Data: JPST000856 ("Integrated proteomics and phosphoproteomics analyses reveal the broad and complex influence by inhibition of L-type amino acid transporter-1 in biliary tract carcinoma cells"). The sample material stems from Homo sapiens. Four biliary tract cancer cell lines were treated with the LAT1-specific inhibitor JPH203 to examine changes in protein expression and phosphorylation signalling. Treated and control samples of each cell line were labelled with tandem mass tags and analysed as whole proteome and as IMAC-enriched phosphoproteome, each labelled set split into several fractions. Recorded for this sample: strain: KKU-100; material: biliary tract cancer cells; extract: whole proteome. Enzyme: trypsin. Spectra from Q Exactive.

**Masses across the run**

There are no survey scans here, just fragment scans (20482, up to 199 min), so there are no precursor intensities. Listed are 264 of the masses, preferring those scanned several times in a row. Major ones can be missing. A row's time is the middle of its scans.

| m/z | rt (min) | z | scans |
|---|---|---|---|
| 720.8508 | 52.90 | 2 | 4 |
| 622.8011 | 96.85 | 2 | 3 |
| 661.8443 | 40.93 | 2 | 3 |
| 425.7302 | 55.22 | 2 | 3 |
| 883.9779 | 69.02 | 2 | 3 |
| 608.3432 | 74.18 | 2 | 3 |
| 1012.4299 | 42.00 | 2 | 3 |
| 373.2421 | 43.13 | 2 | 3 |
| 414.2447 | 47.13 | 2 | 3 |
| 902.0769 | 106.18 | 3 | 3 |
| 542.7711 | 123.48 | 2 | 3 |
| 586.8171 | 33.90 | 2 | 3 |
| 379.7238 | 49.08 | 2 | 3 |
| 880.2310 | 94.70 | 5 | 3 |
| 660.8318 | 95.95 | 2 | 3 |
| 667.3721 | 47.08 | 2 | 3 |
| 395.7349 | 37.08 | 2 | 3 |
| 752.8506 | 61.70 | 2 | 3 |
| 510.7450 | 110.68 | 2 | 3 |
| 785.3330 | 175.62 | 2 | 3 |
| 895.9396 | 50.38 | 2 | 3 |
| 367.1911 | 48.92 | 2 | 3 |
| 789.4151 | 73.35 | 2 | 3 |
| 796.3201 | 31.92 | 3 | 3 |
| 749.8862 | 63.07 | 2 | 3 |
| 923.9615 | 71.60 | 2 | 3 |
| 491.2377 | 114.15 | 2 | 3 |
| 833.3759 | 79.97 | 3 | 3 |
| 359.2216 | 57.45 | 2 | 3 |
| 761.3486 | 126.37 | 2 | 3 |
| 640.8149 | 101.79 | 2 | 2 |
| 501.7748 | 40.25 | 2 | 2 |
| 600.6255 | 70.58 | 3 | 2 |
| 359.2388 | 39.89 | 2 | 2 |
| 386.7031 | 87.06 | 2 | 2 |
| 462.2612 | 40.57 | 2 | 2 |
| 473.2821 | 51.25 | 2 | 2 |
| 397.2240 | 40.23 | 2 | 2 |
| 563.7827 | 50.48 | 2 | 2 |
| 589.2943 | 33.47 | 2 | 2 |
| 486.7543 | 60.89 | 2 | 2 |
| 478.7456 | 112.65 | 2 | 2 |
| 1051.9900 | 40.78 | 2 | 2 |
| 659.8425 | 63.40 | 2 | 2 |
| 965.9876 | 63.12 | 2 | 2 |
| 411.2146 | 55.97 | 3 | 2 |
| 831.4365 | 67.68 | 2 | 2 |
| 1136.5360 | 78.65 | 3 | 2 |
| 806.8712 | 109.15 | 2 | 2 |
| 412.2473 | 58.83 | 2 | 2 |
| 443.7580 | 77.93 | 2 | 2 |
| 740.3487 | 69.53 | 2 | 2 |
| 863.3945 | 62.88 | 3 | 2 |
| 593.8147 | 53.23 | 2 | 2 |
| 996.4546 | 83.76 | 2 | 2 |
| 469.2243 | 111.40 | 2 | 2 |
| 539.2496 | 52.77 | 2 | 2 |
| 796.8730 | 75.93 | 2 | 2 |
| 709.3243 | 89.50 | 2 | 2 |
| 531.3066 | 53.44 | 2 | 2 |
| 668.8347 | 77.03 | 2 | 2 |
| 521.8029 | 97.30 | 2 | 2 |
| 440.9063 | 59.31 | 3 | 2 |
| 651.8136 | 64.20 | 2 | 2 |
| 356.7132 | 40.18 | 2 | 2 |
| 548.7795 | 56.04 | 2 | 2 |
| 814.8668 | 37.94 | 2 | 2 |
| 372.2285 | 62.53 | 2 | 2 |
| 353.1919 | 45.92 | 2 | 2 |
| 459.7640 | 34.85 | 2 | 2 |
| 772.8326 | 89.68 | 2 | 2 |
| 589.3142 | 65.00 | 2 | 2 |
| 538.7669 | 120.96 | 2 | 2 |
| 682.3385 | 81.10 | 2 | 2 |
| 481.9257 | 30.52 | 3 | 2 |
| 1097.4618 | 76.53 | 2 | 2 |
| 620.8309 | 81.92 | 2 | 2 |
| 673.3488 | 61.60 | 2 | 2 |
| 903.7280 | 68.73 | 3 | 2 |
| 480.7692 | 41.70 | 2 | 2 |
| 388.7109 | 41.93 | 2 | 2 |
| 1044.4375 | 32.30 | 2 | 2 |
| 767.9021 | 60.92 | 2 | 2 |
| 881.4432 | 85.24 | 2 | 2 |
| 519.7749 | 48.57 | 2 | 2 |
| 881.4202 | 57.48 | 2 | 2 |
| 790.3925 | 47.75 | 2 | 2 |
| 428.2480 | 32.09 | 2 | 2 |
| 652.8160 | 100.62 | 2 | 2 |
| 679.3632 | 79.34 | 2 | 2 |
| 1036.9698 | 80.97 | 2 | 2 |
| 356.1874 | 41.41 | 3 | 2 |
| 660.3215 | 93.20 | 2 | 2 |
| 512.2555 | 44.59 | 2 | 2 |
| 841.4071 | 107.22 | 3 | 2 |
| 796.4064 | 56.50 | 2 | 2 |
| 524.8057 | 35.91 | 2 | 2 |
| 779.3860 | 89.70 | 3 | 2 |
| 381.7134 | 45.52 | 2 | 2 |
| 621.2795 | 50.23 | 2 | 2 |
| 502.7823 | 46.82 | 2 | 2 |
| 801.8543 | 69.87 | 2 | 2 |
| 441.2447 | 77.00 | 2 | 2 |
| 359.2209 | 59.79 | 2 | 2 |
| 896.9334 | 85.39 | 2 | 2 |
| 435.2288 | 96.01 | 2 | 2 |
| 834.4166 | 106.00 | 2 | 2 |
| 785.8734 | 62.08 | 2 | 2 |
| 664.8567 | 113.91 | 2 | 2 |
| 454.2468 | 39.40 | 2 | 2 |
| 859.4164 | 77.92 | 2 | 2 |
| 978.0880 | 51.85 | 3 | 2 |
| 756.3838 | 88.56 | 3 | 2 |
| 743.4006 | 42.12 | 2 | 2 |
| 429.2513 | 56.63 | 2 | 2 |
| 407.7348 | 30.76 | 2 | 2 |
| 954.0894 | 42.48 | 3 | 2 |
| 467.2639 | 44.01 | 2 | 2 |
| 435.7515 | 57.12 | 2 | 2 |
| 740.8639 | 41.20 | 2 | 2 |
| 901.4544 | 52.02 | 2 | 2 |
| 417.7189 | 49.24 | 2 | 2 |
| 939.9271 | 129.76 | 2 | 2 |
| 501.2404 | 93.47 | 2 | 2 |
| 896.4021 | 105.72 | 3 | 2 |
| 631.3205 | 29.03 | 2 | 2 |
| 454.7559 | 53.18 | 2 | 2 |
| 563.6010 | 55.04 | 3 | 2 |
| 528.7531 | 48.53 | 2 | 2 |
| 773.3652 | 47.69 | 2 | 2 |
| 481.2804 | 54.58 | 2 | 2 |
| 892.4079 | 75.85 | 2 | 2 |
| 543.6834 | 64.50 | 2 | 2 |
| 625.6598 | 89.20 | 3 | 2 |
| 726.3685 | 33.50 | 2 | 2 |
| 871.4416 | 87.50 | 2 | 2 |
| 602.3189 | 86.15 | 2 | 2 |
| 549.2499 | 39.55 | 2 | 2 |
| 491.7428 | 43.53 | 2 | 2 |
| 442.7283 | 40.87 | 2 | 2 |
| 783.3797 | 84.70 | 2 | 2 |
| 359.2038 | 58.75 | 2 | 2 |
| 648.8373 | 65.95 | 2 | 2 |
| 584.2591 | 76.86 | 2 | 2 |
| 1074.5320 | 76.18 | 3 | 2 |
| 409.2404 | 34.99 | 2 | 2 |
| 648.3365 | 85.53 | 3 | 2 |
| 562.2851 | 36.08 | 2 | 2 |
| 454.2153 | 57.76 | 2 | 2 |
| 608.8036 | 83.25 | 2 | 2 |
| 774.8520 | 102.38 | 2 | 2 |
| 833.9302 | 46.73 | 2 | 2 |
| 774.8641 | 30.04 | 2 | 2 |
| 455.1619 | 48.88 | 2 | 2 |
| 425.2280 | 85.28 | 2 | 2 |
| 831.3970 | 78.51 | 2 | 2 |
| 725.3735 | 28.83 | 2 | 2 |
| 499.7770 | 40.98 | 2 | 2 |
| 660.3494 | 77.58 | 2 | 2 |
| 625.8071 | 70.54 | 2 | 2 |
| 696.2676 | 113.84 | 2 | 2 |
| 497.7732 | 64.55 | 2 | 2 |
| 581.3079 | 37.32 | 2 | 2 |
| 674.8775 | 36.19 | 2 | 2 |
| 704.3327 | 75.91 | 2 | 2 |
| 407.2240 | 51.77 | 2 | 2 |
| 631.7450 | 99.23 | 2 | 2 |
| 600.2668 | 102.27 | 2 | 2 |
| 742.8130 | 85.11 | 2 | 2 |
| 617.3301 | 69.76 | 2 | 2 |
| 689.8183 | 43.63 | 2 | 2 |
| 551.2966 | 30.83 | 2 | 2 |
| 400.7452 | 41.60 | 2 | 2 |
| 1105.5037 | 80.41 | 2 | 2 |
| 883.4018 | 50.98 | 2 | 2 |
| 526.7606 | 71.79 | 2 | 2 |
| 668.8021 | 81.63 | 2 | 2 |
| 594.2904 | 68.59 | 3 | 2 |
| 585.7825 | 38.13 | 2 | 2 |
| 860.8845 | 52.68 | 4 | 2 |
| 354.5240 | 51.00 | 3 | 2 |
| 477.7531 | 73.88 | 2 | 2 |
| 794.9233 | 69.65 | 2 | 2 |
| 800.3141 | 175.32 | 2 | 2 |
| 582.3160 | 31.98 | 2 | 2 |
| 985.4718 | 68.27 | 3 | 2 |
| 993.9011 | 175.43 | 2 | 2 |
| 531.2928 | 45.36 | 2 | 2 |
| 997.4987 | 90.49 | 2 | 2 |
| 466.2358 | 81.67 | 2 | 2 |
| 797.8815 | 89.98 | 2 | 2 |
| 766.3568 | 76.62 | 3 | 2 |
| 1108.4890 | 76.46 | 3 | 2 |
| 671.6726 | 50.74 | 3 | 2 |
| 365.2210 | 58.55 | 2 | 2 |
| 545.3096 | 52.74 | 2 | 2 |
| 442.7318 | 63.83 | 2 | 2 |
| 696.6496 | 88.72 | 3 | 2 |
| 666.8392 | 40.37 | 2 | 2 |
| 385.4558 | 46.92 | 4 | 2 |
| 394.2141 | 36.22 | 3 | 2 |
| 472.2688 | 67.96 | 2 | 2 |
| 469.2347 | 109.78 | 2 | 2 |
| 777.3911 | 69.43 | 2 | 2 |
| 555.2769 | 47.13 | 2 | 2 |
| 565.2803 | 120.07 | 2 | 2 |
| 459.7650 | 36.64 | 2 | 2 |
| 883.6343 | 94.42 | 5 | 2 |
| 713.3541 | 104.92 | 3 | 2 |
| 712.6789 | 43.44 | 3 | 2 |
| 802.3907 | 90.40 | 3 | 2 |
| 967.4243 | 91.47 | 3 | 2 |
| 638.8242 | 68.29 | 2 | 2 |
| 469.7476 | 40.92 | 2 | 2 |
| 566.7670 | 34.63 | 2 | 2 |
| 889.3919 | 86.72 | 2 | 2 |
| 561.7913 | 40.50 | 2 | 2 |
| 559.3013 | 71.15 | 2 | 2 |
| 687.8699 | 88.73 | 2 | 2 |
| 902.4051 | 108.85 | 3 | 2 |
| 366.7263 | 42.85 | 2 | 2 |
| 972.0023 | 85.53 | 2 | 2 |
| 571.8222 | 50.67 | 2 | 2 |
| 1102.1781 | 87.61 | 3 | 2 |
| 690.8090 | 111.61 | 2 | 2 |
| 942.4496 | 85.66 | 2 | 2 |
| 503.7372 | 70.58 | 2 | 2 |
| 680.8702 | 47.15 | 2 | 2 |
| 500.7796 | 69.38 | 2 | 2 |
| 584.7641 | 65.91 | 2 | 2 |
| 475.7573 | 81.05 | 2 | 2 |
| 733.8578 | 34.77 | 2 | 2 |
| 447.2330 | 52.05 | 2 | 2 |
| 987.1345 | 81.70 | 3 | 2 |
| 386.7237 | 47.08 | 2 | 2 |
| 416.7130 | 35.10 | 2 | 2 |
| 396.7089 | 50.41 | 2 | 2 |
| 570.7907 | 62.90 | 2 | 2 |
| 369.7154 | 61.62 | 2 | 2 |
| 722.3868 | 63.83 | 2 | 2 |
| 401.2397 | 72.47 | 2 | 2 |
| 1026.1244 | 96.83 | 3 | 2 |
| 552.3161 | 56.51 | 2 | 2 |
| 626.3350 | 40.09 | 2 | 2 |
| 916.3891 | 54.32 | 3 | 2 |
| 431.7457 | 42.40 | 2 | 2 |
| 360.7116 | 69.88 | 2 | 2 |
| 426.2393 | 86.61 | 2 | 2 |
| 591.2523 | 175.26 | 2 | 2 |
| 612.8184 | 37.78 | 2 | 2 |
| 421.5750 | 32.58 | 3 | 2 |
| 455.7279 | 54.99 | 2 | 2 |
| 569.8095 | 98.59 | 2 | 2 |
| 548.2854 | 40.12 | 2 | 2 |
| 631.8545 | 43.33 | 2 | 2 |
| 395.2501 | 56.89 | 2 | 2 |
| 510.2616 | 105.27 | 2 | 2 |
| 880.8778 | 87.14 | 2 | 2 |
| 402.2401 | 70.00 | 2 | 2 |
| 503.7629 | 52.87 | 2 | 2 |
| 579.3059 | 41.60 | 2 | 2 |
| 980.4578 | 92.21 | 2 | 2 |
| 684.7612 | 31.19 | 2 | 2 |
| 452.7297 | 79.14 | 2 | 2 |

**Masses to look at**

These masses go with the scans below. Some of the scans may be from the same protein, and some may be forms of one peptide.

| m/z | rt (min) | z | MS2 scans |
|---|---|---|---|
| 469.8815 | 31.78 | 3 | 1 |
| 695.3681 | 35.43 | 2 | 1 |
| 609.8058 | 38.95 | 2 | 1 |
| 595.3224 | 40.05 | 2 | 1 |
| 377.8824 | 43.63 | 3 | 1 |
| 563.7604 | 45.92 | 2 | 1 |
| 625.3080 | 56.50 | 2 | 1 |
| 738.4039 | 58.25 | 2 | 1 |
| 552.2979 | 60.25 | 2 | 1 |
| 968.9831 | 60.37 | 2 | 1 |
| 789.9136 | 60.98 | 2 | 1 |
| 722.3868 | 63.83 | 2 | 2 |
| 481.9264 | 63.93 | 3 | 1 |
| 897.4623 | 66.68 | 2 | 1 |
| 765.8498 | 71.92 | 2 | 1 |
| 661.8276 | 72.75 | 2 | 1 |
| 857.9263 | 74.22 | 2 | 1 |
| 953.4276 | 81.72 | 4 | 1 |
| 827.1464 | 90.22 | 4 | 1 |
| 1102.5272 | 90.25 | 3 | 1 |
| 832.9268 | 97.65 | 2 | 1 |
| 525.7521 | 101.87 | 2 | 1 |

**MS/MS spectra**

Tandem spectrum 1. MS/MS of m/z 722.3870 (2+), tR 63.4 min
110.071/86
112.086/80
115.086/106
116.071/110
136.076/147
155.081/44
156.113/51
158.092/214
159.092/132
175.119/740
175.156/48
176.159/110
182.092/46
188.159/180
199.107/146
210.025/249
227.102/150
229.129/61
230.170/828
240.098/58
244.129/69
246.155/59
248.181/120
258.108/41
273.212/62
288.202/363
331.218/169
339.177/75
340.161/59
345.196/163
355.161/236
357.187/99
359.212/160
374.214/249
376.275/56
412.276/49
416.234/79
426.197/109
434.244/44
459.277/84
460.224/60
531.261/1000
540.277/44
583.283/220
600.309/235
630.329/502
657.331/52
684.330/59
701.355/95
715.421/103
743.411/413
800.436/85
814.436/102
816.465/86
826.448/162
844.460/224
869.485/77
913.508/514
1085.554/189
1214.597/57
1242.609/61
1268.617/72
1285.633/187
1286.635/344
Peaks accounted for: y1 +R 175.119 | y2 +A 246.155 | y3 +Q 374.214 | y5 +PE 600.309 | y6 +T 701.355 | y7 +L 814.436 | y8 +V 913.508 | y10 +GD 1085.554 | b1 +[TMT6plex]-E 359.212 | b2 +G 416.234 | b3 +D 531.261 | b4 +V 630.329 | b5 +L 743.411 | b6 +T 844.460 | y1-NH3 158.092 | y2-NH3 229.129 | y3-NH3 357.187 | y5-NH3 583.283 | y6-NH3 684.330 | b6-H2O 826.448 | a1 331.218 | a5 715.421 | a6 816.465 | int. TP 199.107 | int. PE 227.102 | int. EQ-H2O 240.098 | int. EQ 258.108 | int. PEQ 355.161 | int. PEQA 426.197 | imm. R-NH3 112.086 | whole tag 230.170
Best match: [TMT6plex]-EGDVLTPEQAR [confident]

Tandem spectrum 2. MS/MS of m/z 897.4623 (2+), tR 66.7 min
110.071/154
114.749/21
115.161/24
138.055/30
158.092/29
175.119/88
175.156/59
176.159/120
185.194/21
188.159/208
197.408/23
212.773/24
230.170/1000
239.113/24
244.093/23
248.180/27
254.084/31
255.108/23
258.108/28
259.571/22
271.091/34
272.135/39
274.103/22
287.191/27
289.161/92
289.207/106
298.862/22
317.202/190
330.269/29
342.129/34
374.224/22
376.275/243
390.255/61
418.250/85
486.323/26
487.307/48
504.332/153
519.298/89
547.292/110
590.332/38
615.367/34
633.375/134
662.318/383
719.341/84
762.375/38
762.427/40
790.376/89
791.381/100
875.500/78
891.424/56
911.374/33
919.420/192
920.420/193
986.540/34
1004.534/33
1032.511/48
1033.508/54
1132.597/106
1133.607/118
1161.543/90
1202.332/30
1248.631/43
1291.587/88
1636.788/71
Peaks accounted for: y1 +K[TMT6plex] 376.275 | y2 +Q 504.332 | y3 +E 633.375 | y5 +LE 875.500 | y6 +E 1004.534 | y8 +GA 1132.597 | b1 +[TMT6plex]-S 317.202 | b2 +T 418.250 | b3 +E 547.292 | b4 +D 662.318 | b5 +G 719.341 | b6 +A 790.376 | b7 +E 919.420 | b8 +L 1032.511 | b9 +E 1161.543 | y2-H2O 486.323 | y2-NH3 487.307 | y3-H2O 615.367 | y6-H2O 986.540 | a1 289.207 | a2 390.255 | a3 519.298 | a7 891.424 | int. DGA 244.093 | int. EQ 258.108 | whole tag 230.170 | b7 isotope 920.420 | b8 isotope 1033.508 | y8 isotope 1133.607
Best match: [TMT6plex]-STEDGAELEEQK[TMT6plex] [confident]

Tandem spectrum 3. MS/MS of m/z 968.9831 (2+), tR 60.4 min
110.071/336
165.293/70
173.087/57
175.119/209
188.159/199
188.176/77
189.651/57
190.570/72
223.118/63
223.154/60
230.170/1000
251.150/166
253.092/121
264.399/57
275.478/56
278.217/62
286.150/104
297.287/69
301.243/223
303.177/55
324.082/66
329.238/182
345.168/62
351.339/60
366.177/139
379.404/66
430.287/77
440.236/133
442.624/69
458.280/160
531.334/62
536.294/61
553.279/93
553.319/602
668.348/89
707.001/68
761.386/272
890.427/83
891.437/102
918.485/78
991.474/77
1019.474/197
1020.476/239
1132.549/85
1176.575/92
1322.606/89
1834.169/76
Peaks accounted for: y1 +R 175.119 | y2 +Q 303.177 | y3 +H 440.236 | y4 +L 553.319 | y5 +D 668.348 | y7 +IH 918.485 | y9 +EE 1176.575 | b1 +[TMT6plex]-V 329.238 | b2 +E 458.280 | b5 +TSD 761.386 | b6 +E 890.427 | b7 +E 1019.474 | b8 +I 1132.549 | y2-NH3 286.150 | y4-NH3 536.294 | a1 301.243 | a2 430.287 | a3 531.334 | a7 991.474 | int. IH-CO 223.154 | int. IH 251.150 | int. HD 253.092 | int. IHD 366.177 | imm. H 110.071 | whole tag 230.170 | b7 isotope 1020.476
Best match: [TMT6plex]-VETSDEEIHDLHQR [confident]

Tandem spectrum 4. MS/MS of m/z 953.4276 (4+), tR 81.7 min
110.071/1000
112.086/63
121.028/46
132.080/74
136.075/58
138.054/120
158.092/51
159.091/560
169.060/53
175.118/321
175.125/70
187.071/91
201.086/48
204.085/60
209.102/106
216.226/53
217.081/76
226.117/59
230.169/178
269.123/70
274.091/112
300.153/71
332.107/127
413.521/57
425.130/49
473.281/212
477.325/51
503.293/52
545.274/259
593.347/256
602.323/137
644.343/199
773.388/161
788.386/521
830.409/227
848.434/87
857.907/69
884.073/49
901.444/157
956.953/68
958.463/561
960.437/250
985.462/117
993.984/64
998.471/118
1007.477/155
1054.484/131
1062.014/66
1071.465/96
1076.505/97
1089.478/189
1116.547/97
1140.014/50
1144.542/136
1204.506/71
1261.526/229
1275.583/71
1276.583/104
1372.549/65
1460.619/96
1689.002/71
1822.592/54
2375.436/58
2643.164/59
Peaks accounted for: y1 +R 175.118 | y4 +GLQ 473.281 | y5 +E 602.323 | y7 +GE 788.386 | y9 +GD 960.437 | y10 +E 1089.478 | y11 +D 1204.506 | y12 +G 1261.526 | y14 +AQ 1460.619 | b3 +[TMT6plex]-GEE 545.274 | b4 +V 644.343 | b5 +E 773.388 | b6 +G 830.409 | b7 +A 901.444 | b8 +G 958.463 | b9 +W 1144.542 | b10 +M 1275.583 | b14++ 857.907 | b16++ +PT 956.953 | b17++ +T 1007.477 | y1-NH3 158.092 | y10-H2O 1071.465 | y13-NH3 1372.549 | b17-H2O++ 998.471 | a9 1116.547 | int. EG-H2O 169.060 | int. EG 187.071 | int. AE 201.086 | int. HA 209.102 | int. PTT 300.153 | imm. H 110.071 | imm. R-NH3 112.086 | imm. W 159.091 | whole tag 230.169 | b10 isotope 1276.583
Best match: [TMT6plex]-GEEVEGAGWMPGREPTTHAEAQGDEGDGEEGLQR [fairly confident]

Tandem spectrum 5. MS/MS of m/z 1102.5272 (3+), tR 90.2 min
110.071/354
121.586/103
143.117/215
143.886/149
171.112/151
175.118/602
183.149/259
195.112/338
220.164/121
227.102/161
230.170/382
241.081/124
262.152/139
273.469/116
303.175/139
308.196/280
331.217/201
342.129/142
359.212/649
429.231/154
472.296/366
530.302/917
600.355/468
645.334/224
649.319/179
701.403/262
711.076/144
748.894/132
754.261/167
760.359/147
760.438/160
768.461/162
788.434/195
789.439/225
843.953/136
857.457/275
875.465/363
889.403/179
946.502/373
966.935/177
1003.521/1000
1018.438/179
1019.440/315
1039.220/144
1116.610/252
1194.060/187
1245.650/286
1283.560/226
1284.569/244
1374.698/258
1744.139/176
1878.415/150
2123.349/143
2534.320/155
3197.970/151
Peaks accounted for: y1 +R 175.118 | y2 +Q 303.175 | y4 +NL 530.302 | y5 +D 645.334 | y6 +D 760.359 | y7 +E 889.403 | y8 +E 1018.438 | y10 +HQ 1283.560 | b1 +[TMT6plex]-E 359.212 | b2 +L 472.296 | b3 +Q 600.355 | b4 +T 701.403 | b5 +S 788.434 | b6 +S 875.465 | b7 +A 946.502 | b8 +G 1003.521 | b9 +L 1116.610 | b10 +E 1245.650 | b11 +E 1374.698 | b6-H2O 857.457 | a1 331.217 | a5 760.438 | int. GL-CO 143.117 | int. GL 171.112 | int. PP 195.112 | int. EP 227.102 | int. PPL 308.196 | int. PED 342.129 | int. PPLPED 649.319 | imm. H 110.071 | whole tag 230.170 | y10 isotope 1284.569
Best match: [TMT6plex]-ELQTSSAGLEEPPLPEDHQEEDDNLQR [confident]

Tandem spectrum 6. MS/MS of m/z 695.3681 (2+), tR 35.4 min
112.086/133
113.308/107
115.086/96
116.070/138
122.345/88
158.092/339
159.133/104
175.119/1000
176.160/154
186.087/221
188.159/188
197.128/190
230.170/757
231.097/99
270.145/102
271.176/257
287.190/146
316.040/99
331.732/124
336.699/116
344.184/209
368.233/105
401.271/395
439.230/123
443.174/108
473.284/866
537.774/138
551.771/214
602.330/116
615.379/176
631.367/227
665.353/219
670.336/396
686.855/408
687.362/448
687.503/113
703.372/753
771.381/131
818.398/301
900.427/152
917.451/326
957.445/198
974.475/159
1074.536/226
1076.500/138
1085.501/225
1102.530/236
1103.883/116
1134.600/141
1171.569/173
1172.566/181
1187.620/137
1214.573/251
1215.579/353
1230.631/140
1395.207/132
Peaks accounted for: y1 +R 175.119 | y4 +GQI 473.284 | y5 +E 602.330 | y6 +T 703.372 | y7 +D 818.398 | b1 +[TMT6plex]-G 287.190 | b4 +RED 687.362 | b6 +TE 917.451 | b7 +G 974.475 | b8 +Q 1102.530 | b8++ 551.771 | y1-NH3 158.092 | y2-NH3 271.176 | b4-NH3 670.336 | b5-NH3 771.381 | b6-NH3 900.427 | b7-NH3 957.445 | b8-NH3 1085.501 | a8 1074.536 | p-NH3++ 686.855 | int. GQ 186.087 | int. TE 231.097 | imm. R-NH3 112.086 | whole tag 230.170
Best match: [TMT6plex]-GREDTEGQIR [confident]

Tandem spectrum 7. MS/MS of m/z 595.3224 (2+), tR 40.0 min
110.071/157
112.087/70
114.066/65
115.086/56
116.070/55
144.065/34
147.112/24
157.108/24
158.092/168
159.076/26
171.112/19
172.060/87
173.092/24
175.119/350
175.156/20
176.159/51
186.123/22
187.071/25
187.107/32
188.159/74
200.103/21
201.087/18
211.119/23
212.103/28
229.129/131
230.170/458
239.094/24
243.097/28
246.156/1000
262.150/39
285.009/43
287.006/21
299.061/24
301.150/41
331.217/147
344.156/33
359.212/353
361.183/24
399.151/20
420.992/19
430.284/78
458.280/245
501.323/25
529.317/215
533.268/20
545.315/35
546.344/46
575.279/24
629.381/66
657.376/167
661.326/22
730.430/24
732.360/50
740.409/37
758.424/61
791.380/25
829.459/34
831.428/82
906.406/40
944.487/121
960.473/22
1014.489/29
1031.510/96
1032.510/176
Peaks accounted for: y1 +R 175.119 | y2 +A 246.156 | y3 +D 361.183 | y5 +TA 533.268 | y6 +Q 661.326 | y7 +A 732.360 | y8 +V 831.428 | b1 +[TMT6plex]-E 359.212 | b2 +V 458.280 | b3 +A 529.317 | b4 +Q 657.376 | b5 +T 758.424 | b6 +A 829.459 | b7 +D 944.487 | y1-H2O 157.108 | y1-NH3 158.092 | y2-NH3 229.129 | y3-NH3 344.156 | b5-H2O 740.409 | a1 331.217 | a2 430.284 | a3 501.323 | a4 629.381 | a5 730.430 | int. AD-CO 159.076 | int. VA 171.112 | int. TA 173.092 | int. AD 187.071 | int. AQ 200.103 | int. AQT 301.150 | imm. R-NH3 112.087 | whole tag 230.170
Best match: [TMT6plex]-EVAQTADAR [confident]

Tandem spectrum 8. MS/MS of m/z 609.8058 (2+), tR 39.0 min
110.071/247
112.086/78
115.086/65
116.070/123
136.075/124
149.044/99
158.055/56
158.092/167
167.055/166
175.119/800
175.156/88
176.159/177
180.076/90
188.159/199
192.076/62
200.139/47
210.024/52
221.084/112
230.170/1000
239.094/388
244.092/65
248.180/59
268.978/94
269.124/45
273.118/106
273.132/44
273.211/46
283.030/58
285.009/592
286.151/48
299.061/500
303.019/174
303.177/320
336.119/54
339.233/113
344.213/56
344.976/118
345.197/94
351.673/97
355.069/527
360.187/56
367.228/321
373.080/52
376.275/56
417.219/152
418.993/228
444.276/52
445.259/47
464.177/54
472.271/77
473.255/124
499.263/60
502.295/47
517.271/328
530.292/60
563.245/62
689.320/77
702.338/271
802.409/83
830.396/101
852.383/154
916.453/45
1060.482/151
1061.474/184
Peaks accounted for: y1 +R 175.119 | y4 +QVD 517.271 | y6 +GD 689.320 | y7 +Y 852.383 | b1 +[TMT6plex]-H 367.228 | b2 +Y 530.292 | b4 +GD 702.338 | b4++ 351.673 | b5 +Q 830.396 | y1-NH3 158.092 | y2-NH3 273.118 | y4-H2O 499.263 | a1 339.233 | a2 502.295 | int. YGD 336.119 | int. YGDQ 464.177 | imm. H 110.071 | imm. R-NH3 112.086 | imm. Y 136.075 | whole tag 230.170
Best match: [TMT6plex]-HYGDQVDR [confident]

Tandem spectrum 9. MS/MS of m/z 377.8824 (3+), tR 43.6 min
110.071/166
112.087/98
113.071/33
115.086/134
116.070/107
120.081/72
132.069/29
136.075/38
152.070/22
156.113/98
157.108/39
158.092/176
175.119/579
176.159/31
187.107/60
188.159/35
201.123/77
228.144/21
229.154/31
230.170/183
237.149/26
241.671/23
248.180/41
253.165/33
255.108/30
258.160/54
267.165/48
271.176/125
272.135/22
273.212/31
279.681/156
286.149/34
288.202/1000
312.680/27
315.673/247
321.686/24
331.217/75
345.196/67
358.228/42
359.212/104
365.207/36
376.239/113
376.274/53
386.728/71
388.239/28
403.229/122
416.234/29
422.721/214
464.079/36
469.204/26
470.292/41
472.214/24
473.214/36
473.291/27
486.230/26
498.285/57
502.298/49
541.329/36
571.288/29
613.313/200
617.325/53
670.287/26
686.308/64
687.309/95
Peaks accounted for: y1 +R 175.119 | y2 +L 288.202 | y3 +D 403.229 | y4 +V 502.298 | y5 +D 617.325 | b1 +[TMT6plex]-E 359.212 | b2++ +R 258.160 | b3++ +D 315.673 | b4++ +V 365.207 | b5++ +D 422.721 | y1-H2O 157.108 | y1-NH3 158.092 | y2-NH3 271.176 | b2-NH3 498.285 | b3-NH3 613.313 | a1 331.217 | int. RD 272.135 | int. RDVD 486.230 | imm. R-NH3 112.087 | whole tag 230.170
Best match: [TMT6plex]-ERDVDLR [confident]

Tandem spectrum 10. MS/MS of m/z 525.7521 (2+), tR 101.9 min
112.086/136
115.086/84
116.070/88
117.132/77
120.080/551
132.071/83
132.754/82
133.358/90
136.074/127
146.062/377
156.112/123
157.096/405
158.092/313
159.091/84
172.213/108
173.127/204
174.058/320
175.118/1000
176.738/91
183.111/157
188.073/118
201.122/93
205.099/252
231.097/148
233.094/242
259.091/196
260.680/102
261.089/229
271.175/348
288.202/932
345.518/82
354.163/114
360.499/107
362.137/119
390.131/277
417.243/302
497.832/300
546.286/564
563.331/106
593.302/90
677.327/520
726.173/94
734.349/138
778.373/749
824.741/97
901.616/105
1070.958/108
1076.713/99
Peaks accounted for: y1 +R 175.118 | y2 +L 288.202 | y3 +E 417.243 | y4 +E 546.286 | y5 +M 677.327 | y6 +T 778.373 | b1 +[Acetyl]-M 174.058 | y1-NH3 158.092 | y2-NH3 271.175 | a1 146.062 | int. VT-CO 173.127 | int. VT-H2O 183.111 | int. VT 201.122 | int. TM-CO 205.099 | int. EE-CO 231.097 | int. TM 233.094 | int. EE 259.091 | int. ME 261.089 | int. TME 362.137 | int. MEE 390.131 | imm. R-NH3 112.086
Best match: [Acetyl]-MVTMEELR [confident]

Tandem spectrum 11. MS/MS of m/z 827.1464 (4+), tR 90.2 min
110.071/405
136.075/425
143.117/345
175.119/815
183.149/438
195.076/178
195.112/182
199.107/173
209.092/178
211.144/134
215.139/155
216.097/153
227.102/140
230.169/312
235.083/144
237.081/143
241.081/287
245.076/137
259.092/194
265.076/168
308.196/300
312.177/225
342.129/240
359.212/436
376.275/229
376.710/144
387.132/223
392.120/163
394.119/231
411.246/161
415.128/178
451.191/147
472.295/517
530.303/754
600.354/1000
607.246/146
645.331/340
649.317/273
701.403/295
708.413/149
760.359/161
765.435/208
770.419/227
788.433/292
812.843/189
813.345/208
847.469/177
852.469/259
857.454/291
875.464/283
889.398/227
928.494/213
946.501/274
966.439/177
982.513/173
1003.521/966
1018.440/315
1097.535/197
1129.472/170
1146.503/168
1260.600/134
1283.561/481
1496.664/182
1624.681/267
Same neutral mass as scan 5, at another charge and at about the same time. Recurring here: that scan's b8, y1, y4, y5, y6, y7, y8 and y10.
Peaks accounted for: y1 +R 175.119 | y4 +NLQ 530.303 | y5 +D 645.331 | y6 +D 760.359 | y7 +E 889.398 | y8 +E 1018.440 | y9 +Q 1146.503 | y10 +H 1283.561 | y13 +PED 1624.681 | y13++ 812.843 | y16++ +PPL 966.439 | b1 +[TMT6plex]-E 359.212 | b2 +L 472.295 | b3 +Q 600.354 | b4 +T 701.403 | b5 +S 788.433 | b6 +S 875.464 | b7 +A 946.501 | b8 +G 1003.521 | y9-NH3 1129.472 | b5-H2O 770.419 | b6-H2O 857.454 | b7-H2O 928.494 | a6 847.469 | int. PL-CO 183.149 | int. PP 195.112 | int. EP-CO 199.107 | int. EP-H2O 209.092 | int. PL 211.144 | int. SAG 216.097 | int. EP 227.102 | int. EE-H2O 241.081 | int. ED 245.076 | int. EE 259.092 | int. PPL 308.196 | int. PED 342.129 | int. PEDHQ 607.246 | int. PPLPED 649.317 | imm. H 110.071 | whole tag 230.169 | y13++ isotope 813.345
Best match: [TMT6plex]-ELQTSSAGLEEPPLPEDHQEEDDNLQR [confident]

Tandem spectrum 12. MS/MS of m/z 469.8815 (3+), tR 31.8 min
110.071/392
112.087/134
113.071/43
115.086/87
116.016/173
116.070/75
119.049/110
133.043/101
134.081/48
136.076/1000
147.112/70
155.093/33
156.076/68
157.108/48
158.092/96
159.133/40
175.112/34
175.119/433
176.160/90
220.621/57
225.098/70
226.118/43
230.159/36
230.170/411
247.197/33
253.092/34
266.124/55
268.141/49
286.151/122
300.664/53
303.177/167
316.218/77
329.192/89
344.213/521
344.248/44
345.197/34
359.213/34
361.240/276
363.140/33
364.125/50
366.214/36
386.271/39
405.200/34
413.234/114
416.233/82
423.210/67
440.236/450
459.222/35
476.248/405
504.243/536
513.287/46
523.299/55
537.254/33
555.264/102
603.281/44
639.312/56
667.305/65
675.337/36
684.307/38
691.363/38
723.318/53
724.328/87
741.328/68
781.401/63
Peaks accounted for: y1 +R 175.119 | y2 +Q 303.177 | y3 +H 440.236 | y3++ 220.621 | y4 +N[Deamidated] 555.264 | y5 +E 684.307 | y6 +G 741.328 | b1 +[TMT6plex]-N 344.213 | b2 +C[Carbamidomethyl] 504.243 | b3 +Y 667.305 | b4 +G 724.328 | y1-H2O 157.108 | y1-NH3 158.092 | y2-NH3 286.151 | y3-NH3 423.210 | y4-H2O 537.254 | y6-H2O 723.318 | a1 316.218 | a2 476.248 | a3 639.312 | int. N[Deamidated]H-CO 225.098 | int. N[Deamidated]H 253.092 | int. HQ 266.124 | imm. H 110.071 | imm. R-NH3 112.087 | imm. C(cam) 133.043 | imm. Y 136.076 | whole tag 230.170
Best match: [TMT6plex]-NC[Carbamidomethyl]YGEN[Deamidated]HQR [confident]

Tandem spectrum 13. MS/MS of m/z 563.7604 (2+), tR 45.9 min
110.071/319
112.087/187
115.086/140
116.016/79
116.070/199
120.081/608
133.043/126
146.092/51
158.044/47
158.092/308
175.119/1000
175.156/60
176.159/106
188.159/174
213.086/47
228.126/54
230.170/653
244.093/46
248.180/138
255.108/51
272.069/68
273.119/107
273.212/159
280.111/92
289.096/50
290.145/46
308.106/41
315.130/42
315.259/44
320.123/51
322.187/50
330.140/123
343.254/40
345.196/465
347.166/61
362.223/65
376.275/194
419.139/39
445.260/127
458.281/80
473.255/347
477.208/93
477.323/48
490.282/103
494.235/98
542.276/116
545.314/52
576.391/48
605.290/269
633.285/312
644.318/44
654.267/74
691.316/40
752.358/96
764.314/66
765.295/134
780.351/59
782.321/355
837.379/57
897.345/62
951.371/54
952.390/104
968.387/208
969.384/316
Peaks accounted for: y1 +R 175.119 | y2 +D 290.145 | y3 +G 347.166 | y4 +F 494.235 | y5 +C[Carbamidomethyl] 654.267 | y6 +Q 782.321 | b1 +[TMT6plex]-D 345.196 | b2 +Q 473.255 | b3 +C[Carbamidomethyl] 633.285 | b4 +F 780.351 | b5 +G 837.379 | y1-NH3 158.092 | y2-NH3 273.119 | y3-NH3 330.140 | y4-NH3 477.208 | y6-H2O 764.314 | y6-NH3 765.295 | a2 445.260 | a3 605.290 | a4 752.358 | int. C[Carbamidomethyl]F-CO 280.111 | int. QC[Carbamidomethyl] 289.096 | int. C[Carbamidomethyl]F 308.106 | int. FGD 320.123 | imm. R-NH3 112.087 | imm. F 120.081 | imm. C(cam) 133.043 | whole tag 230.170
Best match: [TMT6plex]-DQC[Carbamidomethyl]FGDR [confident]

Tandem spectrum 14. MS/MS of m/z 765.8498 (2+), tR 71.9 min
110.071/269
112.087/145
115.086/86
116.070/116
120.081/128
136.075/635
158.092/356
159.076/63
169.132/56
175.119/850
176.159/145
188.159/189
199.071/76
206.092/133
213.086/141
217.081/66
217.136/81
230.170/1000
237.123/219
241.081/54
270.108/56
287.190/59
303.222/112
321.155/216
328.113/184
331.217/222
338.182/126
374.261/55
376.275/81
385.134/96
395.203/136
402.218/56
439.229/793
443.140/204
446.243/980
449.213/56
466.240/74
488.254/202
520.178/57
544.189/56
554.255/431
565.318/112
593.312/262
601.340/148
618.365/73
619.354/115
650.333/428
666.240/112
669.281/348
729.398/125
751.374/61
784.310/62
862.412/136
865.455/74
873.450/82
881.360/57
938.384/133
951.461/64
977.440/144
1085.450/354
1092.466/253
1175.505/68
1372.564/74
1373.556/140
Peaks accounted for: y1 +R 175.119 | y2 +Y 338.182 | y3 +T 439.229 | y4 +D 554.255 | y5 +D 669.281 | y6 +D 784.310 | y7 +P 881.360 | y8 +G 938.384 | y9 +F 1085.450 | b1 +[TMT6plex]-T 331.217 | b2 +D 446.243 | b3 +F 593.312 | b4 +G 650.333 | b6 +PD 862.412 | b7 +D 977.440 | b8 +D 1092.466 | y1-NH3 158.092 | y2-NH3 321.155 | b9-H2O 1175.505 | a1 303.222 | a3 565.318 | int. DT-H2O 199.071 | int. PD 213.086 | int. DT 217.081 | int. GPD 270.108 | int. PDD 328.113 | int. GPDD 385.134 | int. PDDD 443.140 | int. PDDDT 544.189 | imm. R-NH3 112.087 | imm. F 120.081 | imm. Y 136.075 | whole tag 230.170
Best match: [TMT6plex]-TDFGPDDDTYR [confident]

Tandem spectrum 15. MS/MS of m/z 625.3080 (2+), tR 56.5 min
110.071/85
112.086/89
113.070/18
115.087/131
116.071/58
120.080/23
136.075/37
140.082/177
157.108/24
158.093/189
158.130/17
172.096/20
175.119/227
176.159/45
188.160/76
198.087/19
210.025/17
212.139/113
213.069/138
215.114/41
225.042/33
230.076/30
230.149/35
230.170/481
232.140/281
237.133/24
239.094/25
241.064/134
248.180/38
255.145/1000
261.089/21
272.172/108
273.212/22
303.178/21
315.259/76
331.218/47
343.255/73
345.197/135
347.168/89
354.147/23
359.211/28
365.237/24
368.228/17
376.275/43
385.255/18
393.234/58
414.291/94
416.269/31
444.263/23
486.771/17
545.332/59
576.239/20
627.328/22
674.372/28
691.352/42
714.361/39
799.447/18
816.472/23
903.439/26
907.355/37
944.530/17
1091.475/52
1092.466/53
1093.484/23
Peaks accounted for: y1 +R 175.119 | y2 +G 232.140 | y3 +D 347.168 | y5 +ND 576.239 | y8 +AME 907.355 | b1 +[TMT6plex]-I 343.255 | b2 +A 414.291 | b3 +M 545.332 | b4 +E 674.372 | b6 +ND 903.439 | y1-H2O 157.108 | y1-NH3 158.093 | y2-NH3 215.114 | a1 315.259 | imm. R-NH3 112.086 | whole tag 230.170
Best match: [TMT6plex]-IAMENDDGR [confident]

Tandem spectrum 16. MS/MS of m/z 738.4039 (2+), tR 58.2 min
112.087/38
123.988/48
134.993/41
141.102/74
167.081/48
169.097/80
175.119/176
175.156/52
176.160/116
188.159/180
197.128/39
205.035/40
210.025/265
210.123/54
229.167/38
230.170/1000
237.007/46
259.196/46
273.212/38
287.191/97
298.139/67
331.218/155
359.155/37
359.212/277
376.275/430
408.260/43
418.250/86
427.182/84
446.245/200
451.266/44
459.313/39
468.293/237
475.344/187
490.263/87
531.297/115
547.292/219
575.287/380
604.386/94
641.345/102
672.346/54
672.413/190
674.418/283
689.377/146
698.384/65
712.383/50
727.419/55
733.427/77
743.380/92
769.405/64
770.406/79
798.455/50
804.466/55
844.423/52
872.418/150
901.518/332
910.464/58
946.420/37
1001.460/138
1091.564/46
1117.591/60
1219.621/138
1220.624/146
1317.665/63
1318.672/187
Peaks accounted for: y1 +K[TMT6plex] 376.275 | y2 +V 475.344 | y3 +E 604.386 | y4 +E 733.427 | y5 +A 804.466 | y6 +P 901.518 | y6++ 451.266 | y8 +SE 1117.591 | b1 +[TMT6plex]-E 359.212 | b2 +S 446.245 | b3 +E 575.287 | b4 +P 672.346 | b5 +A 743.380 | b6 +E 872.418 | b7 +E 1001.460 | a1 331.218 | a2 418.250 | a3 547.292 | a6 844.423 | int. EPA 298.139 | int. EPAE 427.182 | whole tag 230.170
Best match: [TMT6plex]-ESEPAEEVK[TMT6plex] [confident]

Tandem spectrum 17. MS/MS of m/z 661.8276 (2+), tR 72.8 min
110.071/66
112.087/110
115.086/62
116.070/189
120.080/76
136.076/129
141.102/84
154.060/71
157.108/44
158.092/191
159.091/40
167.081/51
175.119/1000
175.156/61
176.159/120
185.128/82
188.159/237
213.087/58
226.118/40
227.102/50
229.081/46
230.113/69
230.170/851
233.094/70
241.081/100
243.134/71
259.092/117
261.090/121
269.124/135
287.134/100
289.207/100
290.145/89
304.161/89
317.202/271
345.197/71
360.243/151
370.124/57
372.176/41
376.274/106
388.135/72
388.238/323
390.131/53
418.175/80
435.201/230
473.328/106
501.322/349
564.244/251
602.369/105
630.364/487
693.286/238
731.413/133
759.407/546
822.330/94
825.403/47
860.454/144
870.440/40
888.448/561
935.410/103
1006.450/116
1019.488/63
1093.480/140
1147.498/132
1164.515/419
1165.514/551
Peaks accounted for: y1 +R 175.119 | y2 +E 304.161 | y3 +M 435.201 | y4 +E 564.244 | y5 +E 693.286 | y6 +E 822.330 | y7 +L 935.410 | y8 +A 1006.450 | b1 +[TMT6plex]-S 317.202 | b2 +A 388.238 | b3 +L 501.322 | b4 +E 630.364 | b5 +E 759.407 | b6 +E 888.448 | b7 +M 1019.488 | y1-H2O 157.108 | y1-NH3 158.092 | y2-NH3 287.134 | y3-NH3 418.175 | b6-H2O 870.440 | a1 289.207 | a2 360.243 | a3 473.328 | a4 602.369 | a5 731.413 | a6 860.454 | int. AL 185.128 | int. EM-CO 233.094 | int. EE-H2O 241.081 | int. LE 243.134 | int. EE 259.092 | int. EM 261.090 | int. EEE-H2O 370.124 | int. LEE 372.176 | int. EEE 388.135 | int. EEM 390.131 | imm. R-NH3 112.087 | whole tag 230.170
Best match: [TMT6plex]-SALEEEMER [confident]

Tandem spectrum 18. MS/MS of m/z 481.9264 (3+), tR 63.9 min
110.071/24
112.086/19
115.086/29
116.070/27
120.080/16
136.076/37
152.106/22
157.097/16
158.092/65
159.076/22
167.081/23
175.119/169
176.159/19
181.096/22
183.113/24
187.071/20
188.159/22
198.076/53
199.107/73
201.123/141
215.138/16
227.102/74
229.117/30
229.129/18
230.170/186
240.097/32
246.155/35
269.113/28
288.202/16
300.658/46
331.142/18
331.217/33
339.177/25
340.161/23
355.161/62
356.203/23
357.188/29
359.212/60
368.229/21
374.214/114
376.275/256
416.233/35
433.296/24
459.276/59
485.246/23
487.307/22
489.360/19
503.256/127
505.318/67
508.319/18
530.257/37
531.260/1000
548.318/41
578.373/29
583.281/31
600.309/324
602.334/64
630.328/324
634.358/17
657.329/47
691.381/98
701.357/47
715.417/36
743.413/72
Same neutral mass as scan 1, in a different charge state. The peaks in common include scan 1's b3, b4, b5, y1, y2, y3, y5 and y6.
Peaks accounted for: y1 +R 175.119 | y2 +A 246.155 | y3 +Q 374.214 | y4 +E 503.256 | y5 +P 600.309 | y5++ 300.658 | y6 +T 701.357 | b1 +[TMT6plex]-E 359.212 | b2 +G 416.233 | b3 +D 531.260 | b4 +V 630.328 | b5 +L 743.413 | y1-NH3 158.092 | y2-NH3 229.129 | y3-H2O 356.203 | y3-NH3 357.188 | y4-H2O 485.246 | y5-NH3 583.281 | a1 331.217 | a4 602.334 | a5 715.417 | int. TP-H2O 181.096 | int. TP 199.107 | int. LT 215.138 | int. PE 227.102 | int. PEQ 355.161 | imm. R-NH3 112.086 | whole tag 230.170
Best match: [TMT6plex]-EGDVLTPEQAR [confident]

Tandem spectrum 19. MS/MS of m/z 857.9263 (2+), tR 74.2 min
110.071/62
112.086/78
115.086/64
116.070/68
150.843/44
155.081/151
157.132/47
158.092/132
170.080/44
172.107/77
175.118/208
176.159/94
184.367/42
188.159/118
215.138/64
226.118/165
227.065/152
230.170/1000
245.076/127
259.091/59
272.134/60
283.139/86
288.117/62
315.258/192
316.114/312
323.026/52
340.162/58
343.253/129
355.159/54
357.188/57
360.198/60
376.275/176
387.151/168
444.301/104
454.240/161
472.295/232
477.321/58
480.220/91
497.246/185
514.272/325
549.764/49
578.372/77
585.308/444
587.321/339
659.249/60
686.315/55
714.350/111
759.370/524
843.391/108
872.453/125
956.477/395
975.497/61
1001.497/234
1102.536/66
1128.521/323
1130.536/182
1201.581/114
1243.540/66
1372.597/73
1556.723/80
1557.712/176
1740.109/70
Peaks accounted for: y1 +R 175.118 | y4 +AGG 360.198 | y6 +PG 514.272 | y7 +A 585.308 | y8 +E 714.350 | y9 +E 843.391 | y10 +I 956.477 | y12 +GD 1128.521 | y13 +D 1243.540 | y14 +E 1372.597 | b1 +[TMT6plex]-L 343.253 | b2 +E 472.295 | b3 +D 587.321 | b5 +GD 759.370 | b6 +I 872.453 | b7 +E 1001.497 | b8 +E 1130.536 | b9 +A 1201.581 | y1-NH3 158.092 | y3-NH3 272.134 | y6-NH3 497.246 | a1 315.258 | a2 444.301 | a8 1102.536 | int. PG 155.081 | int. APG 226.118 | int. ED-H2O 227.065 | int. ED 245.076 | int. EE 259.091 | int. PGAG 283.139 | int. PGAGG 340.162 | int. EAPG 355.159 | imm. R-NH3 112.086 | whole tag 230.170
Best match: [TMT6plex]-LEDGDIEEAPGAGGR [confident]

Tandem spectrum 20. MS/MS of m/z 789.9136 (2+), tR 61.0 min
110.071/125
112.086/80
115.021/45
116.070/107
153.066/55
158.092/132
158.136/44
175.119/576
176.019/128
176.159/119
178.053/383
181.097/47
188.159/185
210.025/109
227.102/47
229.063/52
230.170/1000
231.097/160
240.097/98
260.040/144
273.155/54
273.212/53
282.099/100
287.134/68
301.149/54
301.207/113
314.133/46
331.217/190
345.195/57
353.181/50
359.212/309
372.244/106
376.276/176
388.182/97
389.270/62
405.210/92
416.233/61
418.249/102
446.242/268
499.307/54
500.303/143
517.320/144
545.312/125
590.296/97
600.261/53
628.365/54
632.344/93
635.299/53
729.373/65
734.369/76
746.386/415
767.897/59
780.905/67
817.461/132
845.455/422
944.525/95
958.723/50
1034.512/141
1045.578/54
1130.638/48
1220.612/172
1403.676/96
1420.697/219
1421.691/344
Peaks accounted for: y1 +R 175.119 | y3 +TE 405.210 | y5 +TE 635.299 | y6 +V 734.369 | y10 1034.512 | y12 +SV 1220.612 | b1 +[TMT6plex]-E 359.212 | b2 +S 446.242 | b3 +V 545.312 | b4 +S 632.344 | b6 +GG 746.386 | b7 +V 845.455 | b8 +V 944.525 | b9 +T 1045.578 | y1-NH3 158.092 | y2-NH3 287.134 | y3-NH3 388.182 | a1 331.217 | a2 418.249 | a3 517.320 | a7 817.461 | p-H2O++ 780.905 | int. TE 231.097 | int. VSGG 301.149 | imm. R-NH3 112.086 | whole tag 230.170
Best match: [TMT6plex]-ESVSGGVVTETER [confident]

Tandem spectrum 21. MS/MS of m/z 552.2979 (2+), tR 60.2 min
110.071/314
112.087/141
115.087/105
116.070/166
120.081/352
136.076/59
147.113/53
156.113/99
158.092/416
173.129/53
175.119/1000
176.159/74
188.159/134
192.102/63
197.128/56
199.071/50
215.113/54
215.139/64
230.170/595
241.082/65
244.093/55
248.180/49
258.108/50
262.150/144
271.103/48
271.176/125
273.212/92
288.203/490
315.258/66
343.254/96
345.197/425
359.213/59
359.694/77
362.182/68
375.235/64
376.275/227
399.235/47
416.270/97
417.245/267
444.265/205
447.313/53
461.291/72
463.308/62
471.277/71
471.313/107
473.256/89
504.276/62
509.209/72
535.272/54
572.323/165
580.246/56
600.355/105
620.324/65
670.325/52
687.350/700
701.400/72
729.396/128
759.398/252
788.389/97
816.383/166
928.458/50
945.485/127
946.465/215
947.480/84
Peaks accounted for: y1 +R 175.119 | y2 +L 288.203 | y3 +E 417.245 | y6 +VQD 759.398 | b1 +[TMT6plex]-D 345.197 | b2 +V 444.265 | b3 +Q 572.323 | b4 +D 687.350 | y1-NH3 158.092 | y2-NH3 271.176 | y3-H2O 399.235 | b4-NH3 670.325 | a2 416.270 | int. QD 244.093 | imm. R-NH3 112.087 | whole tag 230.170
Best match: [TMT6plex]-DVQDELR [confident]
Likely interfering peptide: [TMT6plex]-IQEESLR/2 at m/z 552.32, with y3 375.235 | b2 471.313 | y4 504.276 | b3 600.355 | b4 729.396

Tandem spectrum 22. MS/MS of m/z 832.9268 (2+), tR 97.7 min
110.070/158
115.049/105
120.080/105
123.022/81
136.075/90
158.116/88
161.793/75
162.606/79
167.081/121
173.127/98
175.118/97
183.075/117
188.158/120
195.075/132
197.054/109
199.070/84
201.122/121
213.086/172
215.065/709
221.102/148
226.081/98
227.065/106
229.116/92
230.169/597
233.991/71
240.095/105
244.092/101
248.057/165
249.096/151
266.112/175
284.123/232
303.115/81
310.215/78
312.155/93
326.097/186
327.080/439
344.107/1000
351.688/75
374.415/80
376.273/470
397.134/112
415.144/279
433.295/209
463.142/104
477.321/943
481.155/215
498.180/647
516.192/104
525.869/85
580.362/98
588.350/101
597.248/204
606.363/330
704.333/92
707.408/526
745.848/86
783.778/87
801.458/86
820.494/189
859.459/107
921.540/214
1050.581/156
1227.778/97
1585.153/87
Peaks accounted for: -
Best match: no reliable match

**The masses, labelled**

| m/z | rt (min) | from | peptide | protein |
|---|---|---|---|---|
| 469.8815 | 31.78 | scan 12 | [TMT6plex]-NC[Carbamidomethyl]YGEN[Deamidated]HQR | NUB1 |
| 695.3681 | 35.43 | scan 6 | [TMT6plex]-GREDTEGQIR | AHNAK2 |
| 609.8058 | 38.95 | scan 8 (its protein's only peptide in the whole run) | [TMT6plex]-HYGDQVDR | ELAC2 (rests on one peptide) |
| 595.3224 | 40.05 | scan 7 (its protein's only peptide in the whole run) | [TMT6plex]-EVAQTADAR | PLCG1 (rests on one peptide) |
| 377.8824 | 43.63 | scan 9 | [TMT6plex]-ERDVDLR | CLCC1 |
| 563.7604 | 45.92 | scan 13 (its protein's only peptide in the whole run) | [TMT6plex]-DQC[Carbamidomethyl]FGDR | TMEM259 (rests on one peptide) |
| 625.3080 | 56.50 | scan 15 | [TMT6plex]-IAMENDDGR | ATXN2L |
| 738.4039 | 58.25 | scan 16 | [TMT6plex]-ESEPAEEVK[TMT6plex] | POLA1 |
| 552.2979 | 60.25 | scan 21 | [TMT6plex]-DVQDELR | SMC2 |
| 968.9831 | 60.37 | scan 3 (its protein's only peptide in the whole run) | [TMT6plex]-VETSDEEIHDLHQR | EPHX1 (rests on one peptide) |
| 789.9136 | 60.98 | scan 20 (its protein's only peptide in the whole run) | [TMT6plex]-ESVSGGVVTETER | VPS13B (rests on one peptide) |
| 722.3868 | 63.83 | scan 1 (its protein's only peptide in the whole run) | [TMT6plex]-EGDVLTPEQAR | MRTO4 (rests on one peptide) |
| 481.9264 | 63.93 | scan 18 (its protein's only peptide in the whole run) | [TMT6plex]-EGDVLTPEQAR | MRTO4 (rests on one peptide) |
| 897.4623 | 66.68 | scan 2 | [TMT6plex]-STEDGAELEEQK[TMT6plex] | AHNAK2 |
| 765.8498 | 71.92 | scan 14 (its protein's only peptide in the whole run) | [TMT6plex]-TDFGPDDDTYR | ZBTB11 (rests on one peptide) |
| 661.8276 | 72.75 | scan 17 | [TMT6plex]-SALEEEMER | HMOX2 |
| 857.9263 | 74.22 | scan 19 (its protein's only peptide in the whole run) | [TMT6plex]-LEDGDIEEAPGAGGR | FHOD1 (rests on one peptide) |
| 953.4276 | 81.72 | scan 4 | [TMT6plex]-GEEVEGAGWMPGREPTTHAEAQGDEGDGEEGLQR | AHNAK2 |
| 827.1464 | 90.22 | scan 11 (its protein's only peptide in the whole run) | [TMT6plex]-ELQTSSAGLEEPPLPEDHQEEDDNLQR | ECSIT (rests on one peptide) |
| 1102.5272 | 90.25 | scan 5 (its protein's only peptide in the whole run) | [TMT6plex]-ELQTSSAGLEEPPLPEDHQEEDDNLQR | ECSIT (rests on one peptide) |
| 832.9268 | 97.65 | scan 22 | unknown | - |
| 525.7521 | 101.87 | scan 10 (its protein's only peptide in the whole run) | [Acetyl]-MVTMEELR | DUSP4 (rests on one peptide) |

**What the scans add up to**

- Scans 2, 4 and 6: 3 peptides of Protein AHNAK2 (AHNAK2, Q8IVF2). These scans cover residues 529-562, 572-581 and 5714-5725 of its 5795 residues.